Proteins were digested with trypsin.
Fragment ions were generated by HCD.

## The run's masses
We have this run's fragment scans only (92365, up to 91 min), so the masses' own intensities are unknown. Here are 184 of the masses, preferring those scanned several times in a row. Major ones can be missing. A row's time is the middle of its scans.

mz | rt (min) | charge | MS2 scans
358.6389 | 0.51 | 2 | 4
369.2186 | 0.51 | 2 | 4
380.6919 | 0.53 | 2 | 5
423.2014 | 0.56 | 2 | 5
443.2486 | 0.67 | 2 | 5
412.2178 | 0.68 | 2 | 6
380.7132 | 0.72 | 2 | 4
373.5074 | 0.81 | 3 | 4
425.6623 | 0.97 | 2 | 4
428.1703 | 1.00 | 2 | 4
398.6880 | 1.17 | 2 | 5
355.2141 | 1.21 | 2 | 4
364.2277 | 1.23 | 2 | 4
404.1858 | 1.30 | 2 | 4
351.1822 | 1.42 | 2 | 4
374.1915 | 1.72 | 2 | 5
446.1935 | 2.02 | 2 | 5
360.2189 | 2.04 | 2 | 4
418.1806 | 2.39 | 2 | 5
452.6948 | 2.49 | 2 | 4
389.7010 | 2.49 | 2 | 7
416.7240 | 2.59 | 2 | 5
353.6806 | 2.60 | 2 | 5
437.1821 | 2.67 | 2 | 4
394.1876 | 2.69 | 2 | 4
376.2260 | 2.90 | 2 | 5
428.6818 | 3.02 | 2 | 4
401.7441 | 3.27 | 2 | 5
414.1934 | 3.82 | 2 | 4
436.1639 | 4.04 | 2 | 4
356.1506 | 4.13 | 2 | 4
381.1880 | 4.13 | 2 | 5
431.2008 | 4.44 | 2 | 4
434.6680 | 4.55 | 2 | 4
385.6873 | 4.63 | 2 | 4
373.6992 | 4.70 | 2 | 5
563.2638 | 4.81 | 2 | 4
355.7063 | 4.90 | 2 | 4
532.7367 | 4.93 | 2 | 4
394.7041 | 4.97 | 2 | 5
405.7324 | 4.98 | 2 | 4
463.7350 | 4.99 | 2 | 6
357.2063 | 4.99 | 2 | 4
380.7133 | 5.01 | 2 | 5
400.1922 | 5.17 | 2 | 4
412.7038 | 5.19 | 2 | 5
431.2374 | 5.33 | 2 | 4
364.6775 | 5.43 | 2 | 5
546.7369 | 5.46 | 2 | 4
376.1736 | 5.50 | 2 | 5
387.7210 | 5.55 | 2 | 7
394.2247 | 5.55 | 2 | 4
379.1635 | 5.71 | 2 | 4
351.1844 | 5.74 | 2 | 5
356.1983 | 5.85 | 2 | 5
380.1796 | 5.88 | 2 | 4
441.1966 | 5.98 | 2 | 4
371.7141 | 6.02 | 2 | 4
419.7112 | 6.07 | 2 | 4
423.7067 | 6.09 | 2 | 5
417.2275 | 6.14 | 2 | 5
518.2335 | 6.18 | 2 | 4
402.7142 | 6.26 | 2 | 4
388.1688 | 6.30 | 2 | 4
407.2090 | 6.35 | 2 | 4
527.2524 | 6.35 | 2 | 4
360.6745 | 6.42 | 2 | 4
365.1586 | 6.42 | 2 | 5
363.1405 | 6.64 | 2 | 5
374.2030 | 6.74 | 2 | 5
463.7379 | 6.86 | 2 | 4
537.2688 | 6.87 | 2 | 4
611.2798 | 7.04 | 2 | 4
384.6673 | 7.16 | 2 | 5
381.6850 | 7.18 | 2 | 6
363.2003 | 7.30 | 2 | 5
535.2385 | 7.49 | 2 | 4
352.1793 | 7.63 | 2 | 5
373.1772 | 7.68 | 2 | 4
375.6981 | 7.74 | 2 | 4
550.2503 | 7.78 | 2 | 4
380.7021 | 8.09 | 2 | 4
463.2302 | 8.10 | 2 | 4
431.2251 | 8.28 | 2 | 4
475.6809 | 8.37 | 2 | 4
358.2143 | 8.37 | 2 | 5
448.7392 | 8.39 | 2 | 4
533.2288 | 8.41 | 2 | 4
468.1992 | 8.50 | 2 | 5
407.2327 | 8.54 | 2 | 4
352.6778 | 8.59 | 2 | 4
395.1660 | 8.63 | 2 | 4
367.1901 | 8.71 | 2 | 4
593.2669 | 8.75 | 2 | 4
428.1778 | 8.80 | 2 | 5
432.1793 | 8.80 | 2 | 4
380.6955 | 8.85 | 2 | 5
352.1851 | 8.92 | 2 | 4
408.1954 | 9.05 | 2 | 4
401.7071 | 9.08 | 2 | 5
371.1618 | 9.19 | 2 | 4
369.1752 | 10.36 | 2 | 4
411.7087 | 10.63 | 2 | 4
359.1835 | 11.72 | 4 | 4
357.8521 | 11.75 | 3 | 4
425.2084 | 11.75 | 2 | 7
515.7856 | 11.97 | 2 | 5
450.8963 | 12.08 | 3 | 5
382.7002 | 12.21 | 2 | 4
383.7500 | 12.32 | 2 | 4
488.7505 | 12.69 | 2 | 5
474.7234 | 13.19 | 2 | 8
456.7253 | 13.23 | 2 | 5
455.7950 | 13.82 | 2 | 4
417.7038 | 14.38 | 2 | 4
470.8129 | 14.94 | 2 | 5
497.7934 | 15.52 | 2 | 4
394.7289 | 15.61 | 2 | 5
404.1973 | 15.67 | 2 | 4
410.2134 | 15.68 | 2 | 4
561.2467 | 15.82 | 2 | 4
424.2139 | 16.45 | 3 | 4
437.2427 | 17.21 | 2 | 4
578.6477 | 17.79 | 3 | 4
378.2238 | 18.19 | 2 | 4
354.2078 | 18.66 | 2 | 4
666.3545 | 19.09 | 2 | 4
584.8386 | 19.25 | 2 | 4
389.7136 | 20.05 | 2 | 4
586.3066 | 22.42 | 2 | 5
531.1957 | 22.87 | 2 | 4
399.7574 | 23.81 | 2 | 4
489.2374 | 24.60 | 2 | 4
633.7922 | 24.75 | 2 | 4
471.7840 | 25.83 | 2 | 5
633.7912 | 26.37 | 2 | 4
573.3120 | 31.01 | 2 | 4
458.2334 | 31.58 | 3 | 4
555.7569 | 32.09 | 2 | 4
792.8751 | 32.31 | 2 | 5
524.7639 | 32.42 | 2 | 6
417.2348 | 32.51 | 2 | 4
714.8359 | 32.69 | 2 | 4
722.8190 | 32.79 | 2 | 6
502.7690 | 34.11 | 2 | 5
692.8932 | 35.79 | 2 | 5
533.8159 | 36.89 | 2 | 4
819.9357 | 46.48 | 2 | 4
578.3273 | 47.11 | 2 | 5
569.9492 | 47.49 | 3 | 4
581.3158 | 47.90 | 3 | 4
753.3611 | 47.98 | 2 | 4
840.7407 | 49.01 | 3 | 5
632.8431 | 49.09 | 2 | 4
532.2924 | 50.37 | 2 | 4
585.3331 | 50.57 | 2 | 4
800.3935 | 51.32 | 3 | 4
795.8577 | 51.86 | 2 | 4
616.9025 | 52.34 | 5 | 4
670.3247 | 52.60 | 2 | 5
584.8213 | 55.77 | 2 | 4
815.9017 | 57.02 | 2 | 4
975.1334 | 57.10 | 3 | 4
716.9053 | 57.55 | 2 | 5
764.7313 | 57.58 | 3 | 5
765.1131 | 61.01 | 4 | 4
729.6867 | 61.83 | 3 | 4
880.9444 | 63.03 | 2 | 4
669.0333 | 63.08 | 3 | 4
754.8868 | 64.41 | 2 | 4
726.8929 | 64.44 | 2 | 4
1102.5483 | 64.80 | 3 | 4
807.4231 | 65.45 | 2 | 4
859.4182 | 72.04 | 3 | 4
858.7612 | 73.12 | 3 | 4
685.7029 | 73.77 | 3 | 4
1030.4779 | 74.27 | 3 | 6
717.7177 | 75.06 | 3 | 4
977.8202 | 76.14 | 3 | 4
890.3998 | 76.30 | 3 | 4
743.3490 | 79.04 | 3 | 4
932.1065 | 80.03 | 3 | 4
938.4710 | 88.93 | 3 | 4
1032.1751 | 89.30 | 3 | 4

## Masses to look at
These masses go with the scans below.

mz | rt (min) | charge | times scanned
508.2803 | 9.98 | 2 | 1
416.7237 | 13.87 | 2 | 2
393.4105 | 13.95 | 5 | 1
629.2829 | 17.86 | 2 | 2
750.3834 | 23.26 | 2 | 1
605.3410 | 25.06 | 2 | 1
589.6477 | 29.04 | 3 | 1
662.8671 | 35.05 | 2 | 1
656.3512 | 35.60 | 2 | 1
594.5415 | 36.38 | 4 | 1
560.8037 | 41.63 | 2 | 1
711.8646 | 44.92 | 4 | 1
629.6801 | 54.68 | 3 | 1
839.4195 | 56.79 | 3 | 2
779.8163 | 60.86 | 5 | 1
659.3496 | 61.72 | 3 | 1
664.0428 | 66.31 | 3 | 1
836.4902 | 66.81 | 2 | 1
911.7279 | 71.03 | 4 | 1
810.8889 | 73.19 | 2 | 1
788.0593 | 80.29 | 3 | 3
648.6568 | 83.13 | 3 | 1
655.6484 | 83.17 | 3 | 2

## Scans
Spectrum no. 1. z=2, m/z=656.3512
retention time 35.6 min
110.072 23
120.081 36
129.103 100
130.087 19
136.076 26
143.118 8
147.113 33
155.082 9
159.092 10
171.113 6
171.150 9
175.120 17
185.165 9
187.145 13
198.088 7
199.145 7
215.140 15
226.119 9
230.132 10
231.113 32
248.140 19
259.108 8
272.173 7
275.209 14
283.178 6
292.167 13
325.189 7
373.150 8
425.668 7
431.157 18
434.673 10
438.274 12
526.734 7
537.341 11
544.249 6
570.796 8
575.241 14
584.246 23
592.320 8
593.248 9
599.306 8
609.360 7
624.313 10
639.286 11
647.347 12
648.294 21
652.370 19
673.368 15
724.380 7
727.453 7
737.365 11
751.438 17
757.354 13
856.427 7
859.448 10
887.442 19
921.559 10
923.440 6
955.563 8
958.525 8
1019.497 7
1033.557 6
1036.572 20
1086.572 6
Candidates, best first:
#1 QFN[+0.9840]GLVDVYKK (prob. 98%)
Peak labels:
y1 147.113
y2 275.209
y3 438.274
y4 537.341
y5 652.370
y6 751.438
y9 1036.572
y10++ 592.320
y1-H2O 129.103
y1-NH3 130.087
b2-NH3 259.108
b3-H2O 373.150
b4-NH3 431.157
b7-H2O 757.354
b8-H2O 856.427
b9-H2O 1019.497
a2 248.140
parent-H2O++ 647.347
imm(F) 120.081
imm(Y) 136.076

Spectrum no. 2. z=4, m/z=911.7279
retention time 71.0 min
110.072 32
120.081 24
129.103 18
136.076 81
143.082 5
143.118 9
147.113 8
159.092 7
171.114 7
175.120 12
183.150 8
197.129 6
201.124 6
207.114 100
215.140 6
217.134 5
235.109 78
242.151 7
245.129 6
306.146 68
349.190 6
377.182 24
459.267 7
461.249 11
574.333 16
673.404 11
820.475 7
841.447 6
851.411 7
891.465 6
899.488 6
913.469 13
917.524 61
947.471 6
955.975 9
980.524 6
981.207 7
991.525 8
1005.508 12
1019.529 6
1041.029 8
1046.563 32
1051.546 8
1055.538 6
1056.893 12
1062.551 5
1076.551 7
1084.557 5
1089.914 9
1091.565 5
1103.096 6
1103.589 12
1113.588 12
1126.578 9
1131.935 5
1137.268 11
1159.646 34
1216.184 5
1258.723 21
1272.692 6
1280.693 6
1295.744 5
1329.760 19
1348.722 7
Candidates, best first:
#1 AYAAVNDSGVHQLISHWLNTHAVIEPFVIATNR (prob. 99%)
Peak labels:
y1 175.120
y4 461.249
y5 574.333
y6 673.404
y7 820.475
y8 917.524
y8++ 459.267
y9 1046.563
y10 1159.646
y11 1258.723
y12 1329.760
y15++ 841.447
y19++ 1103.096
y21++ 1216.184
y23++ 1348.722
y23+++ 899.488
y26+++ 980.524
y28+++ 1056.893
y29+++ 1089.914
y30+++ 1113.588
y31+++ 1137.268
b2 235.109
b3 306.146
b4 377.182
a2 207.114
a4 349.190
int. AA 143.082
int. AV-CO 143.118
int. AV 171.114
int. IS 201.124
int. PF-CO 217.134
int. QL 242.151
int. PF 245.129
imm(H) 110.072
imm(F) 120.081
imm(Y) 136.076
imm(W) 159.092
y19++ 13C 1103.589

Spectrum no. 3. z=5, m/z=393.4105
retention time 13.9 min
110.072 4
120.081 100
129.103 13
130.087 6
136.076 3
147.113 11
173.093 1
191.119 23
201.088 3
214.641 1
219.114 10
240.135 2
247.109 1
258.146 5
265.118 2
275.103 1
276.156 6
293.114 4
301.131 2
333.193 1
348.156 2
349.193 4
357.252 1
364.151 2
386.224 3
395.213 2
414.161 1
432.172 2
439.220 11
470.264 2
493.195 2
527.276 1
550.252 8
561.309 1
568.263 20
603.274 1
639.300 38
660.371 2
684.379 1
Candidates, best first: no confident match

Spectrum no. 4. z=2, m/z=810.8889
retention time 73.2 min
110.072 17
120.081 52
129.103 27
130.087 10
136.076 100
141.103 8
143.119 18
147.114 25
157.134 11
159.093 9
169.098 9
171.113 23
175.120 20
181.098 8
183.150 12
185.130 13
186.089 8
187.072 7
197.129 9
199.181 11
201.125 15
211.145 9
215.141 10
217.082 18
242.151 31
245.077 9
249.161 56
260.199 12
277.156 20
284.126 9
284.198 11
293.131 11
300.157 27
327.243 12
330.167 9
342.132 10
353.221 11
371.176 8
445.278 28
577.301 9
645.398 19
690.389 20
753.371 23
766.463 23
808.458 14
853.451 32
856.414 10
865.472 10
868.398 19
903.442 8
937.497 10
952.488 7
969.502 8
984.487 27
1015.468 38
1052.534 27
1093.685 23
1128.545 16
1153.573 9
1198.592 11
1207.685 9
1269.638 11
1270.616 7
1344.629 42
Candidates, best first:
#1 YISEIFDSWASFR (prob. 95%)
Peak labels:
y1 175.120
y8 1015.468
y9 1128.545
y11 1344.629
b2 277.156
a2 249.161
int. ISE 330.167
imm(F) 120.081
imm(Y) 136.076
imm(W) 159.093

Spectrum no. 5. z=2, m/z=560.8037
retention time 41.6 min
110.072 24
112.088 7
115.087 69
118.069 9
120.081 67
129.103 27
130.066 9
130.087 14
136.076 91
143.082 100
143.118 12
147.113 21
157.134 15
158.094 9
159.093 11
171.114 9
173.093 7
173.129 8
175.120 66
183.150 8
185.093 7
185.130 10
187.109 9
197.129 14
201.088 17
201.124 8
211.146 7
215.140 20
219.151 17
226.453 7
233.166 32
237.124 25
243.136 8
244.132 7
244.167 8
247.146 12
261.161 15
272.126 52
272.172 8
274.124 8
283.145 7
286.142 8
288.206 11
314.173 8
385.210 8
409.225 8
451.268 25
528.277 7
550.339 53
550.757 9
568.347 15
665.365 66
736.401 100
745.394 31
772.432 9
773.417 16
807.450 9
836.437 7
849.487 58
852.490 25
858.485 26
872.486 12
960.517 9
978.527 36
Candidates, best first:
#1 AAELADVYLR (prob. 99%)
Peak labels:
y1 175.120
y2 288.206
y3 451.268
y4 550.339
y5 665.365
y6 736.401
y7 849.487
y8 978.527
b2 143.082
b3 272.126
b4 385.210
y1-NH3 158.094
y8-H2O 960.517
a2 115.087
a3 244.132
int. LA-CO 157.134
int. AE-CO 173.093
int. LA 185.130
int. AE 201.088
int. EL-CO 215.140
int. EL 243.136
int. ADV 286.142
int. AEL 314.173
imm(R-NH3) 112.088
imm(Y) 136.076

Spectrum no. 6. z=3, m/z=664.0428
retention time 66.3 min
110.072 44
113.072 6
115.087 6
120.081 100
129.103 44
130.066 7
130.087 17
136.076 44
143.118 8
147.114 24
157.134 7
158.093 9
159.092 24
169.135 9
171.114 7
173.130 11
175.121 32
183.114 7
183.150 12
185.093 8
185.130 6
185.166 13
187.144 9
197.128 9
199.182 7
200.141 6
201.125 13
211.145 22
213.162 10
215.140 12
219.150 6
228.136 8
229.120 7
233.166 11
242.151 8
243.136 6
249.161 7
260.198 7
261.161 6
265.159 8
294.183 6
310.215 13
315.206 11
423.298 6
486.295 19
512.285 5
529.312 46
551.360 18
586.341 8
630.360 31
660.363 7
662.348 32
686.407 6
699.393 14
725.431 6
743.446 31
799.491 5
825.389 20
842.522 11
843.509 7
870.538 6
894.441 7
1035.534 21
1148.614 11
Candidates, best first:
#1 IYTHFYPLLVLTPSGLR (prob. 90%)
Peak labels:
y1 175.121
y5 529.312
y5++ 265.159
y6 630.360
y7 743.446
y8 842.522
b8 1035.534
b9 1148.614
y1-NH3 158.093
y5-NH3 512.285
y7-H2O 725.431
a2 249.161
int. GL-CO 143.118
int. GL 171.114
int. PL-CO 183.150
int. PS 185.093
int. LV-CO 185.166
int. LT-CO 187.144
int. LT-H2O 197.128
int. PL 211.145
int. LV 213.162
int. LT 215.140
int. PLLV 423.298
imm(H) 110.072
imm(F) 120.081
imm(Y) 136.076

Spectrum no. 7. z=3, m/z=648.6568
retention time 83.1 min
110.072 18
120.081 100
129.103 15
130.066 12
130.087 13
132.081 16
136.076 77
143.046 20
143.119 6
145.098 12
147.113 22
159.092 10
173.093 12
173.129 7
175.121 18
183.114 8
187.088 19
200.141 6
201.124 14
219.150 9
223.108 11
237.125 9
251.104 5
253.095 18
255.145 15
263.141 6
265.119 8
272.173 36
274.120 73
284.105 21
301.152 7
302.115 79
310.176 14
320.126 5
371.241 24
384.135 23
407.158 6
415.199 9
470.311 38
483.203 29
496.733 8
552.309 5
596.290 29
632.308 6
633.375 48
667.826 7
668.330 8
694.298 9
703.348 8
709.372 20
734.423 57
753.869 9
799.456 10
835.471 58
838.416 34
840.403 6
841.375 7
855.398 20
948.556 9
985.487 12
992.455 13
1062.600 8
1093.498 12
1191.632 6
Candidates, best first:
#1 DWLSSYENLTTYVVPR picked at isotope +1 (prob. 99%)
Peak labels:
y1 175.121
y2 272.173
y3 371.241
y4 470.311
y5 633.375
y6 734.423
y7 835.471
y8 948.556
y9 1062.600
y10 1191.632
b2 302.115
b3 415.199
y2-NH3 255.145
b2-H2O 284.105
a2 274.120
int. LS-CO 173.129
int. LS-H2O 183.114
int. LS 201.124
int. SY-CO 223.108
int. TY-CO 237.125
int. SY 251.104
int. YV 263.141
int. TY 265.119
int. YEN 407.158
imm(Y) 136.076
imm(W) 159.092

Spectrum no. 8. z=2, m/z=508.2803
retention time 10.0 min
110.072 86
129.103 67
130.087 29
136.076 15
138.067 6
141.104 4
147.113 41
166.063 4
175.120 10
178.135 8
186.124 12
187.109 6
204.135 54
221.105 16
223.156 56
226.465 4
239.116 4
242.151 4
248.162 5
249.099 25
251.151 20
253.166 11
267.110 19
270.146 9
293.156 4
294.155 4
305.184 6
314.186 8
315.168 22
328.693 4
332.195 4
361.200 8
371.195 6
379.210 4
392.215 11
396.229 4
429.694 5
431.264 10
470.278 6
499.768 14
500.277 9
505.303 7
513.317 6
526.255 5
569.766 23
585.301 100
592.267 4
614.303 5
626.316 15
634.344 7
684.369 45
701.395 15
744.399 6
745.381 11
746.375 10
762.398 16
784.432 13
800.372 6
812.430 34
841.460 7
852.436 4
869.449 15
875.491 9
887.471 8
Candidates, best first:
#1 LRAEDVQGK (prob. 99%)
Peak labels:
y1 147.113
y2 204.135
y3 332.195
y4 431.264
y7 746.375
b4 470.278
b5 585.301
b5++ 293.156
b6 684.369
b7 812.430
b8 869.449
y1-H2O 129.103
y1-NH3 130.087
y2-H2O 186.124
y2-NH3 187.109
y3-H2O 314.186
y3-NH3 315.168
b2-NH3 253.166
a7 784.432
a8 841.460
parent-NH3++ 499.768

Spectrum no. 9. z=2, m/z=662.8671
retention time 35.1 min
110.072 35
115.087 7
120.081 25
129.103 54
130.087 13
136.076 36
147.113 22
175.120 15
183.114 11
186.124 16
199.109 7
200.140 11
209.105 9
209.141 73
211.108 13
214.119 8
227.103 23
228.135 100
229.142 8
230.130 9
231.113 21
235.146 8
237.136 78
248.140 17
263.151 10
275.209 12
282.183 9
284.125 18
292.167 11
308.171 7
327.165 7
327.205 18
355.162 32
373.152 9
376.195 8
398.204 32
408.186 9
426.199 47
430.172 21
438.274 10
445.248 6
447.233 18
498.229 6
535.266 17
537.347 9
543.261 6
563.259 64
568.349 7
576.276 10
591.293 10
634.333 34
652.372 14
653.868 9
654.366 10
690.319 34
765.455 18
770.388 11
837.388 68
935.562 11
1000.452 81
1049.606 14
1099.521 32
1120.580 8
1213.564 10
Candidates, best first: unknown

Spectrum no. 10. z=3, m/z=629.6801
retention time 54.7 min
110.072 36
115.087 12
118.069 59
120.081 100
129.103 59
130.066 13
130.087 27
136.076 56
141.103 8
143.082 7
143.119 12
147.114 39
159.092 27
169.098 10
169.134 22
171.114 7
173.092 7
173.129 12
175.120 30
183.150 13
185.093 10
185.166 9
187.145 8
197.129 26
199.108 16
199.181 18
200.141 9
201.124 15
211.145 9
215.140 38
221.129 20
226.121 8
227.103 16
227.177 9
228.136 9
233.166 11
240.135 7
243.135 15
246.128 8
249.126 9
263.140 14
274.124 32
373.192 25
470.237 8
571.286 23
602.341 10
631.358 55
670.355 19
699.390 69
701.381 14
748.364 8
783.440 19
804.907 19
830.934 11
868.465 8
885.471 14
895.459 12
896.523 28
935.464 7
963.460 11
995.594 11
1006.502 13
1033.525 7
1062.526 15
Candidates, best first:
#1 ELLTTGNYVLLVTGHEK (prob. 99%)
Peak labels:
y1 147.114
y4 470.237
y5 571.286
y6 670.355
y7 783.440
y8 896.523
y9 995.594
b2 243.135
y1-H2O 129.103
y1-NH3 130.087
y2-NH3++ 130.066
a2 215.140
imm(H) 110.072
imm(Y) 136.076

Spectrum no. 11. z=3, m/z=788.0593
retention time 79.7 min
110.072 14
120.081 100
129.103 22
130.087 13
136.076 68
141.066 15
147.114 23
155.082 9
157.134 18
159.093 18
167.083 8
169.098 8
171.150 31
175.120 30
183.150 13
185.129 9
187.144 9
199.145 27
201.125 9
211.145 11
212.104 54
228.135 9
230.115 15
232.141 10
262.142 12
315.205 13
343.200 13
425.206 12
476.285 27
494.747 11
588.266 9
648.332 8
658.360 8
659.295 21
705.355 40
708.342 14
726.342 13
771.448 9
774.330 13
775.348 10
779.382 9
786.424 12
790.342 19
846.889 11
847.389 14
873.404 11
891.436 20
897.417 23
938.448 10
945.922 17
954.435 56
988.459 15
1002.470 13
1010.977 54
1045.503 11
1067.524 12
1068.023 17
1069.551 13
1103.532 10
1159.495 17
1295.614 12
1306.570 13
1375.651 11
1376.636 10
Candidates, best first:
#1 VVITGMGLVSVFGNDVDAYYDK (prob. 99%)
Peak labels:
y1 147.114
y2 262.142
y3 425.206
y4 588.266
y6 774.330
y7 873.404
y10 1159.495
y11 1306.570
b2 199.145
b7 658.360
b8 771.448
y1-H2O 129.103
y1-NH3 130.087
a2 171.150
imm(F) 120.081
imm(Y) 136.076

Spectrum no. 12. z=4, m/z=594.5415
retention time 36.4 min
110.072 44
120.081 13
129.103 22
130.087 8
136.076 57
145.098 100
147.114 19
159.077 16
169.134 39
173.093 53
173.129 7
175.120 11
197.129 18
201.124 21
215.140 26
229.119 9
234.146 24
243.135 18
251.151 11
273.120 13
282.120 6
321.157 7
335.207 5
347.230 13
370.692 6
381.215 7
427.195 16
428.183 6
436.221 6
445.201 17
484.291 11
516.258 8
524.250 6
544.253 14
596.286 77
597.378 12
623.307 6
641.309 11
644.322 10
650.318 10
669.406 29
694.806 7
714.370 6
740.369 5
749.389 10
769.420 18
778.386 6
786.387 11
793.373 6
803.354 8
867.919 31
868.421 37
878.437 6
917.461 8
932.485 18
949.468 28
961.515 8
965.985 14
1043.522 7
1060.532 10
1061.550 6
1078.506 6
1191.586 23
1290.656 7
Candidates, best first:
#1 TATGNPVYGSHVMQYGDLHLSK (prob. 99%)
Peak labels:
y1 147.114
y2 234.146
y3 347.230
y4 484.291
y5 597.378
y7 769.420
y8 932.485
y9 1060.532
y10 1191.586
y10++ 596.286
y11 1290.656
y12++ 714.370
y14++ 786.387
y15++ 867.919
y16++ 917.461
y17++ 965.985
y17+++ 644.322
b2 173.093
b5 445.201
y1-H2O 129.103
y1-NH3 130.087
y9-NH3 1043.522
b5-H2O 427.195
b5-NH3 428.183
b6-H2O 524.250
b7-H2O 623.307
a2 145.098
int. TG 159.077
int. PV-CO 169.134
int. LS-CO 173.129
int. PV 197.129
int. LS 201.124
int. DL 229.119
int. LH 251.151
int. TGN 273.120
int. GSH 282.120
int. PVYGSH 641.309
imm(H) 110.072
imm(Y) 136.076
y15++ 13C 868.421

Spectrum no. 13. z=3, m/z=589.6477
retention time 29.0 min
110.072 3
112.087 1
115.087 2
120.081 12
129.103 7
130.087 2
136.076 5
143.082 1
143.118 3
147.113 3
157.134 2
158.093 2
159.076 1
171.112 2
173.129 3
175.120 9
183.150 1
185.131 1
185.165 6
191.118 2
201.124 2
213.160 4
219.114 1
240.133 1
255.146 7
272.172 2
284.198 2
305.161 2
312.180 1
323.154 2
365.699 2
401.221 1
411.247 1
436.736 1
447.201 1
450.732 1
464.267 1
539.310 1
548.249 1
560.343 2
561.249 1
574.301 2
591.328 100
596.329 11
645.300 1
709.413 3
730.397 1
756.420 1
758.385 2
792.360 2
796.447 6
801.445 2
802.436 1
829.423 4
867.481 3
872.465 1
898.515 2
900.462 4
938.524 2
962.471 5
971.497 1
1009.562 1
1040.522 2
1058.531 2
Candidates, best first:
#1 FDREPIAAASLGQVHR (prob. 99%)
Peak labels:
y1 175.120
y2 312.180
y3 411.247
y4 539.310
y5 596.329
y6 709.413
y7 796.447
y8 867.481
y9 938.524
y10 1009.562
b4 548.249
b5 645.300
b5++ 323.154
b6 758.385
b7 829.423
b8 900.462
b8++ 450.732
b9 971.497
b10 1058.531
y1-NH3 158.093
b10-H2O 1040.522
a8 872.465
imm(H) 110.072
imm(R-NH3) 112.087
imm(F) 120.081

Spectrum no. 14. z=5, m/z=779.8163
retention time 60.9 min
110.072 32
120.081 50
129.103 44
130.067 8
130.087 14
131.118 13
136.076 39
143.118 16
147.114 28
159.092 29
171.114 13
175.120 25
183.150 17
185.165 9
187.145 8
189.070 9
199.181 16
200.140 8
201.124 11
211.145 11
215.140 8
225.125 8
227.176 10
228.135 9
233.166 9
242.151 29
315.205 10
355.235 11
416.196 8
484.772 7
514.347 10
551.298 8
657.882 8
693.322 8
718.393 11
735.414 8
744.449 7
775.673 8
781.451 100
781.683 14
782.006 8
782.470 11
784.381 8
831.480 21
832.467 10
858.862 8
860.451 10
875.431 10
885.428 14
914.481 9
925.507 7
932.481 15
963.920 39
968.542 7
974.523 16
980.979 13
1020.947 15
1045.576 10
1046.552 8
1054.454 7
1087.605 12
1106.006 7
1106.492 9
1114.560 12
Candidates, best first:
#1 IQLISSHGHQILVELDDFSQAKPDAIAHSAANIISR (prob. 90%)
Peak labels:
y1 175.120
y7 744.449
y8 831.480
y9 968.542
y9++ 484.772
y14++ 718.393
y18++ 925.507
b2 242.151
b3 355.235
b10++ 551.298
b2-NH3 225.125
parent++++ 974.523
imm(H) 110.072
imm(F) 120.081

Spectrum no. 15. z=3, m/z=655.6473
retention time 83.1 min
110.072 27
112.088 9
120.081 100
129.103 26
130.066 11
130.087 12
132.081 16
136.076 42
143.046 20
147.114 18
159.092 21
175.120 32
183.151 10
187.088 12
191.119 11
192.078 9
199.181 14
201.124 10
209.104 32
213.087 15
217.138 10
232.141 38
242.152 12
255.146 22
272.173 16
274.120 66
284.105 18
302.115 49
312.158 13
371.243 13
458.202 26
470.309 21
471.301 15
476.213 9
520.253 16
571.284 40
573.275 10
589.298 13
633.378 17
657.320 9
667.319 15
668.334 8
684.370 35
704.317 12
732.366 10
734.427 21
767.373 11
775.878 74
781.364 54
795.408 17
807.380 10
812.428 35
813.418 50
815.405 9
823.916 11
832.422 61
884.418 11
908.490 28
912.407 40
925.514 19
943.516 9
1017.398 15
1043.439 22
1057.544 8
Candidates, best first:
#1 DWLSSYENLTTYVVPR with a sodium ion in place of a proton (+21.982 Da) (unlocalised) (prob. 90%)
Peak labels:
y1 175.120
y2 272.173
y3 371.243
y4 470.309
y5 633.378
y6 734.427
y12++ 732.366
y13++ 775.878
y14++ 832.422
b2 302.115
b8 1017.398
y2-NH3 255.146
y13-NH3++ 767.373
y14-NH3++ 823.916
b2-H2O 284.105
a2 274.120
imm(R-NH3) 112.088
imm(Y) 136.076
imm(W) 159.092

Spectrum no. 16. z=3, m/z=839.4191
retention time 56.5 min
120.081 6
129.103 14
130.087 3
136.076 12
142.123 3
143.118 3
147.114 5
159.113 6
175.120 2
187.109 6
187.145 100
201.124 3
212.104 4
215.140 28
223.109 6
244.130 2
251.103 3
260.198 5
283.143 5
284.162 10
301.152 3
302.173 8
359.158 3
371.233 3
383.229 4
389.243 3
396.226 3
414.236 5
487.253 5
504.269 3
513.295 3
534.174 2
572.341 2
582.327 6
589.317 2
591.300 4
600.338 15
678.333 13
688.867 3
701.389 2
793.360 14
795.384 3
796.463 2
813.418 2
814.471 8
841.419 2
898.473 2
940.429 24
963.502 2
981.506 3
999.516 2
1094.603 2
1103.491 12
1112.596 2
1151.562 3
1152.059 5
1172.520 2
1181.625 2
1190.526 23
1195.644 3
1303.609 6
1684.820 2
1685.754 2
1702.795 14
Candidates, best first:
#1 TISVGDKLPNSTLSYFDSSDELK (prob. 99%)
Peak labels:
y1 147.114
y2 260.198
y3 389.243
y4 504.269
y5 591.300
y6 678.333
y7 793.360
y8 940.429
y9 1103.491
y10 1190.526
y11 1303.609
y15 1702.795
y21++ 1151.562
b2 215.140
b3 302.173
b7 701.389
b8 814.471
b11 1112.596
y1-H2O 129.103
y1-NH3 130.087
y3-H2O 371.233
y10-H2O 1172.520
y15-NH3 1685.754
b3-H2O 284.162
b4-H2O 383.229
b8-H2O 796.463
b12-H2O 1195.644
a2 187.145
int. SV-CO 159.113
int. SV 187.109
int. IS 201.124
int. PN 212.104
int. SY-CO 223.109
int. DK 244.130
int. SY 251.103
int. GDK 301.152
int. SVGD 359.158
int. GDKL 414.236
imm(F) 120.081
imm(Y) 136.076
y21++ 13C 1152.059

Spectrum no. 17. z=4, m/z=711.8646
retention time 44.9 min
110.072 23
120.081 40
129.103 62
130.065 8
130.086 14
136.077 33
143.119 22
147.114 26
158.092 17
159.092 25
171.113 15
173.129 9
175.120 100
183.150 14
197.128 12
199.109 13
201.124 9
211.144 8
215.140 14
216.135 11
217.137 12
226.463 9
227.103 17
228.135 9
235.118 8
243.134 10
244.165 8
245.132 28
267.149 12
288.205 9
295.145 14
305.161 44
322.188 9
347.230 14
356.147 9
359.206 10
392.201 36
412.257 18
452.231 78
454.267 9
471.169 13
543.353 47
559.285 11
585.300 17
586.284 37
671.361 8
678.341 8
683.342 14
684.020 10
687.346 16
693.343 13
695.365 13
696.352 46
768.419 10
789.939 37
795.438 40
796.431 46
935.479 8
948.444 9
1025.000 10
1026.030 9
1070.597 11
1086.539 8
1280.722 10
Candidates, best first:
#1 KAAGEEPLPEEDPSNPIFKPLPEPSR (prob. 90%)
Peak labels:
y1 175.120
y3 359.206
y5 585.300
y7 795.438
y9 1070.597
y11 1280.722
y14++ 789.939
y18++ 1025.000
b6 586.284
b7 683.342
b8 796.431
b19+++ 684.020
y1-NH3 158.092
int. EEP 356.147
imm(F) 120.081

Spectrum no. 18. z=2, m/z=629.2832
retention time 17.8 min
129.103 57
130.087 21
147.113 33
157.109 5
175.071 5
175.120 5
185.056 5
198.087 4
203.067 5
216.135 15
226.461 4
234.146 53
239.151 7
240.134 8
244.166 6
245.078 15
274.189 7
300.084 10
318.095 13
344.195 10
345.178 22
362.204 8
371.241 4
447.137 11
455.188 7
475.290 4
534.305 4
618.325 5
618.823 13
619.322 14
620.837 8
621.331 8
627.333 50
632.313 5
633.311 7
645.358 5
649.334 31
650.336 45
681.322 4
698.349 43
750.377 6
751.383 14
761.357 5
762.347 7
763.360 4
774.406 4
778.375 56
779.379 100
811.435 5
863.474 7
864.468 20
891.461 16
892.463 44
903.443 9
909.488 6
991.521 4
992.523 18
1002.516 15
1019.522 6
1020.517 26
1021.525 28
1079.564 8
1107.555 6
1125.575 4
Candidates, best first:
#1 DSDELPENNPK (prob. 99%)
Peak labels:
y1 147.113
y2 244.166
y6 698.349
y7 811.435
b2 203.067
b3 318.095
b4 447.137
y1-H2O 129.103
y1-NH3 130.087
y6-NH3 681.322
b2-H2O 185.056
b3-H2O 300.084
a2 175.071

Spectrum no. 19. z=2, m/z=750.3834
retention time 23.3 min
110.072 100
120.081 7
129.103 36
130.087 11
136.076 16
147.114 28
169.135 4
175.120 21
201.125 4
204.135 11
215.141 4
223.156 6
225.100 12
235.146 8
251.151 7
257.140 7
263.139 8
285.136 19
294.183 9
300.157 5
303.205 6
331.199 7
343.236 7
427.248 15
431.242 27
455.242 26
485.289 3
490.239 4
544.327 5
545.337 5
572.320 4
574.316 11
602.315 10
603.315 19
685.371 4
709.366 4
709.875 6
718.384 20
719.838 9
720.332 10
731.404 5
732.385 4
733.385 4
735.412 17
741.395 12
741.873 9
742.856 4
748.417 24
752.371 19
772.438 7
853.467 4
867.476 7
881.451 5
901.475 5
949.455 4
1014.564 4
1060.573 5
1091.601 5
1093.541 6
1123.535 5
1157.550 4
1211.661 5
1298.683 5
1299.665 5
Candidates, best first: unassigned

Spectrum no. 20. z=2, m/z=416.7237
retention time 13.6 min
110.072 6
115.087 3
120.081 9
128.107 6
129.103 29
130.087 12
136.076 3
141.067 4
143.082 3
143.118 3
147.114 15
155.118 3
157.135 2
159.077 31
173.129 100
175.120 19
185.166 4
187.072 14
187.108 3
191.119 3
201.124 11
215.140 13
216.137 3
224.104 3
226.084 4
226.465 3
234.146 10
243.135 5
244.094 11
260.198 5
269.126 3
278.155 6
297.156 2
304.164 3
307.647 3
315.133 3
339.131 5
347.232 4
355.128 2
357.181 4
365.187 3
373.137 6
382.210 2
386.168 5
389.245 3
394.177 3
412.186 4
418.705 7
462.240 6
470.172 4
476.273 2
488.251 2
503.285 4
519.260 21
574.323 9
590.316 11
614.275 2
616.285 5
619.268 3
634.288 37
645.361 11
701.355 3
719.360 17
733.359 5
Candidates, best first:
#1 IENELSK (prob. 85%)
#2 LENESLK (prob. 10%)
Different peptides fit this precursor.
Peak labels (top candidate):
y1 147.114
y2 234.146
y3 347.232
y4 476.273
y5 590.316
y6 719.360
b2 243.135
b3 357.181
y1-H2O 129.103
y1-NH3 130.087
y2-H2O 216.137
y6-H2O 701.355
a2 215.140

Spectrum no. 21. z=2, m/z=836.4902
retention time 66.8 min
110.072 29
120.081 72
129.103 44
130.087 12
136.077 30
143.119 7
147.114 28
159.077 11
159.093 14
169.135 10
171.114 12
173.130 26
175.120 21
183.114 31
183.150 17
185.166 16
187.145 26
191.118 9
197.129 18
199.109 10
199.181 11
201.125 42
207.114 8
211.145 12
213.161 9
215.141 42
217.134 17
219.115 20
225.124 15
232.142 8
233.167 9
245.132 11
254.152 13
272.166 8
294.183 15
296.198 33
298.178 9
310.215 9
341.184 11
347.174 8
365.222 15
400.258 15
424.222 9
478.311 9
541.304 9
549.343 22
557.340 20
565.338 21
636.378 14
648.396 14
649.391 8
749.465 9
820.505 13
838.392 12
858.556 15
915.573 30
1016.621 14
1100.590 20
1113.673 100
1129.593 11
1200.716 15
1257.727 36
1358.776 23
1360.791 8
Candidates, best first:
#1 VTLTGSPTGPLVALAFK (prob. 99%)
Peak labels:
y1 147.114
y2 294.183
y3 365.222
y5 549.343
y8 858.556
y9 915.573
y10 1016.621
y11 1113.673
y11++ 557.340
y12 1200.716
y13 1257.727
y14 1358.776
b2 201.125
y1-H2O 129.103
y1-NH3 130.087
b2-H2O 183.114
b3-H2O 296.198
b6-H2O 541.304
b15-H2O 1360.791
a2 173.130
int. VA-CO 143.119
int. TG 159.077
int. VA 171.114
int. PL-CO 183.150
int. LV-CO 185.166
int. TL-CO 187.145
int. AF-CO 191.118
int. TL-H2O 197.129
int. PT 199.109
int. PL 211.145
int. LV 213.161
int. TL 215.141
int. AF 219.115
int. PLV 310.215
int. PTGPLV 565.338
imm(F) 120.081

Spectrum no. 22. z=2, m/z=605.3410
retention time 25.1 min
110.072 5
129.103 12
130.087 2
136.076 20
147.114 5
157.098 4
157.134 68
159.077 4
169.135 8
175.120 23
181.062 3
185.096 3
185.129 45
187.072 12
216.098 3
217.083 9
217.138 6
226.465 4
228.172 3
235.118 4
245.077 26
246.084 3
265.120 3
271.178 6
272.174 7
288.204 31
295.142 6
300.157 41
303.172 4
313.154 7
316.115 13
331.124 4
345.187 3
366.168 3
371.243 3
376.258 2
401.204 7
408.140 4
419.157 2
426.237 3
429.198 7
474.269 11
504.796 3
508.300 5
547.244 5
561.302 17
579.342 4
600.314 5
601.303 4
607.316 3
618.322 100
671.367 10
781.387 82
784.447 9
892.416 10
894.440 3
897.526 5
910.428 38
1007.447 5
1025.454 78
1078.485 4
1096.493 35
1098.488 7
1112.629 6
Candidates, best first:
#1 PSQLLYHVPR (prob. 90%)
Peak labels:
y1 175.120
y2 272.174
y3 371.243
y4 508.300
y5 671.367
y6 784.447
y7 897.526
y9 1112.629
b2 185.096
b3 313.154
b4 426.237
y8-NH3++ 504.796
b3-H2O 295.142
a2 157.098
imm(H) 110.072
imm(Y) 136.076

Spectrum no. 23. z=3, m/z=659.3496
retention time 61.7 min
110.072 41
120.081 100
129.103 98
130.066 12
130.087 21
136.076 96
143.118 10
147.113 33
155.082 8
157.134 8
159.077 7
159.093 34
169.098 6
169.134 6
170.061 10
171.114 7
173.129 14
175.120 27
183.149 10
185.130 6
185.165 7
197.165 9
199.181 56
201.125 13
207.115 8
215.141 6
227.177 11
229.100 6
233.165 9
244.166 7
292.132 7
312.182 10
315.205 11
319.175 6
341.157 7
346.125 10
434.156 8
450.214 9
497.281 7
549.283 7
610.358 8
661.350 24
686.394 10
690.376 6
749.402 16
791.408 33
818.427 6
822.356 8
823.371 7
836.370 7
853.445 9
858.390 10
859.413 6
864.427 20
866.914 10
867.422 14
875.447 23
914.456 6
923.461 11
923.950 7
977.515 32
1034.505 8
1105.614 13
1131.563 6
Candidates, best first:
#1 LIDATEDLKLDSLVMGSR (prob. 99%)
Peak labels:
y1 175.120
y3 319.175
y4 450.214
y5 549.283
y7 749.402
y8 864.427
y9 977.515
y10 1105.614
y16++ 875.447
b2 227.177
y17-NH3++ 923.461
b8-H2O 853.445
a2 199.181
int. TED 346.125

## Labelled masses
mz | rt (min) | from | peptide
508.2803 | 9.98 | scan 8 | LRAEDVQGK
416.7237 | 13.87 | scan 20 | IENELSK
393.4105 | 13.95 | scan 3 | unassigned
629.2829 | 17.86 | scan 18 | DSDELPENNPK
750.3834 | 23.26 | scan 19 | unassigned
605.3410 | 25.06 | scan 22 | PSQLLYHVPR
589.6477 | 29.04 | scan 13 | FDREPIAAASLGQVHR
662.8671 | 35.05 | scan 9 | unassigned
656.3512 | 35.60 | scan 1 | QFN[+0.9840]GLVDVYKK
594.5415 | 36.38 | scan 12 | TATGNPVYGSHVMQYGDLHLSK
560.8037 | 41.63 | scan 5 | AAELADVYLR
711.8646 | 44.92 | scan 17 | KAAGEEPLPEEDPSNPIFKPLPEPSR
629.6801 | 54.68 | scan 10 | ELLTTGNYVLLVTGHEK
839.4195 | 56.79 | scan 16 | TISVGDKLPNSTLSYFDSSDELK
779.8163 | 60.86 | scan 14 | IQLISSHGHQILVELDDFSQAKPDAIAHSAANIISR
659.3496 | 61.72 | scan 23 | LIDATEDLKLDSLVMGSR
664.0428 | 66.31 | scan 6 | IYTHFYPLLVLTPSGLR
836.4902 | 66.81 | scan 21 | VTLTGSPTGPLVALAFK
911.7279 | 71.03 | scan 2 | AYAAVNDSGVHQLISHWLNTHAVIEPFVIATNR
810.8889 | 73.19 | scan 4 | YISEIFDSWASFR
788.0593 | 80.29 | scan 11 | VVITGMGLVSVFGNDVDAYYDK
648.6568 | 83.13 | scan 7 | DWLSSYENLTTYVVPR picked at isotope +1
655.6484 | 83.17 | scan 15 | DWLSSYENLTTYVVPR and a sodium ion in place of a proton (+21.982 Da), position not fixed by the fragments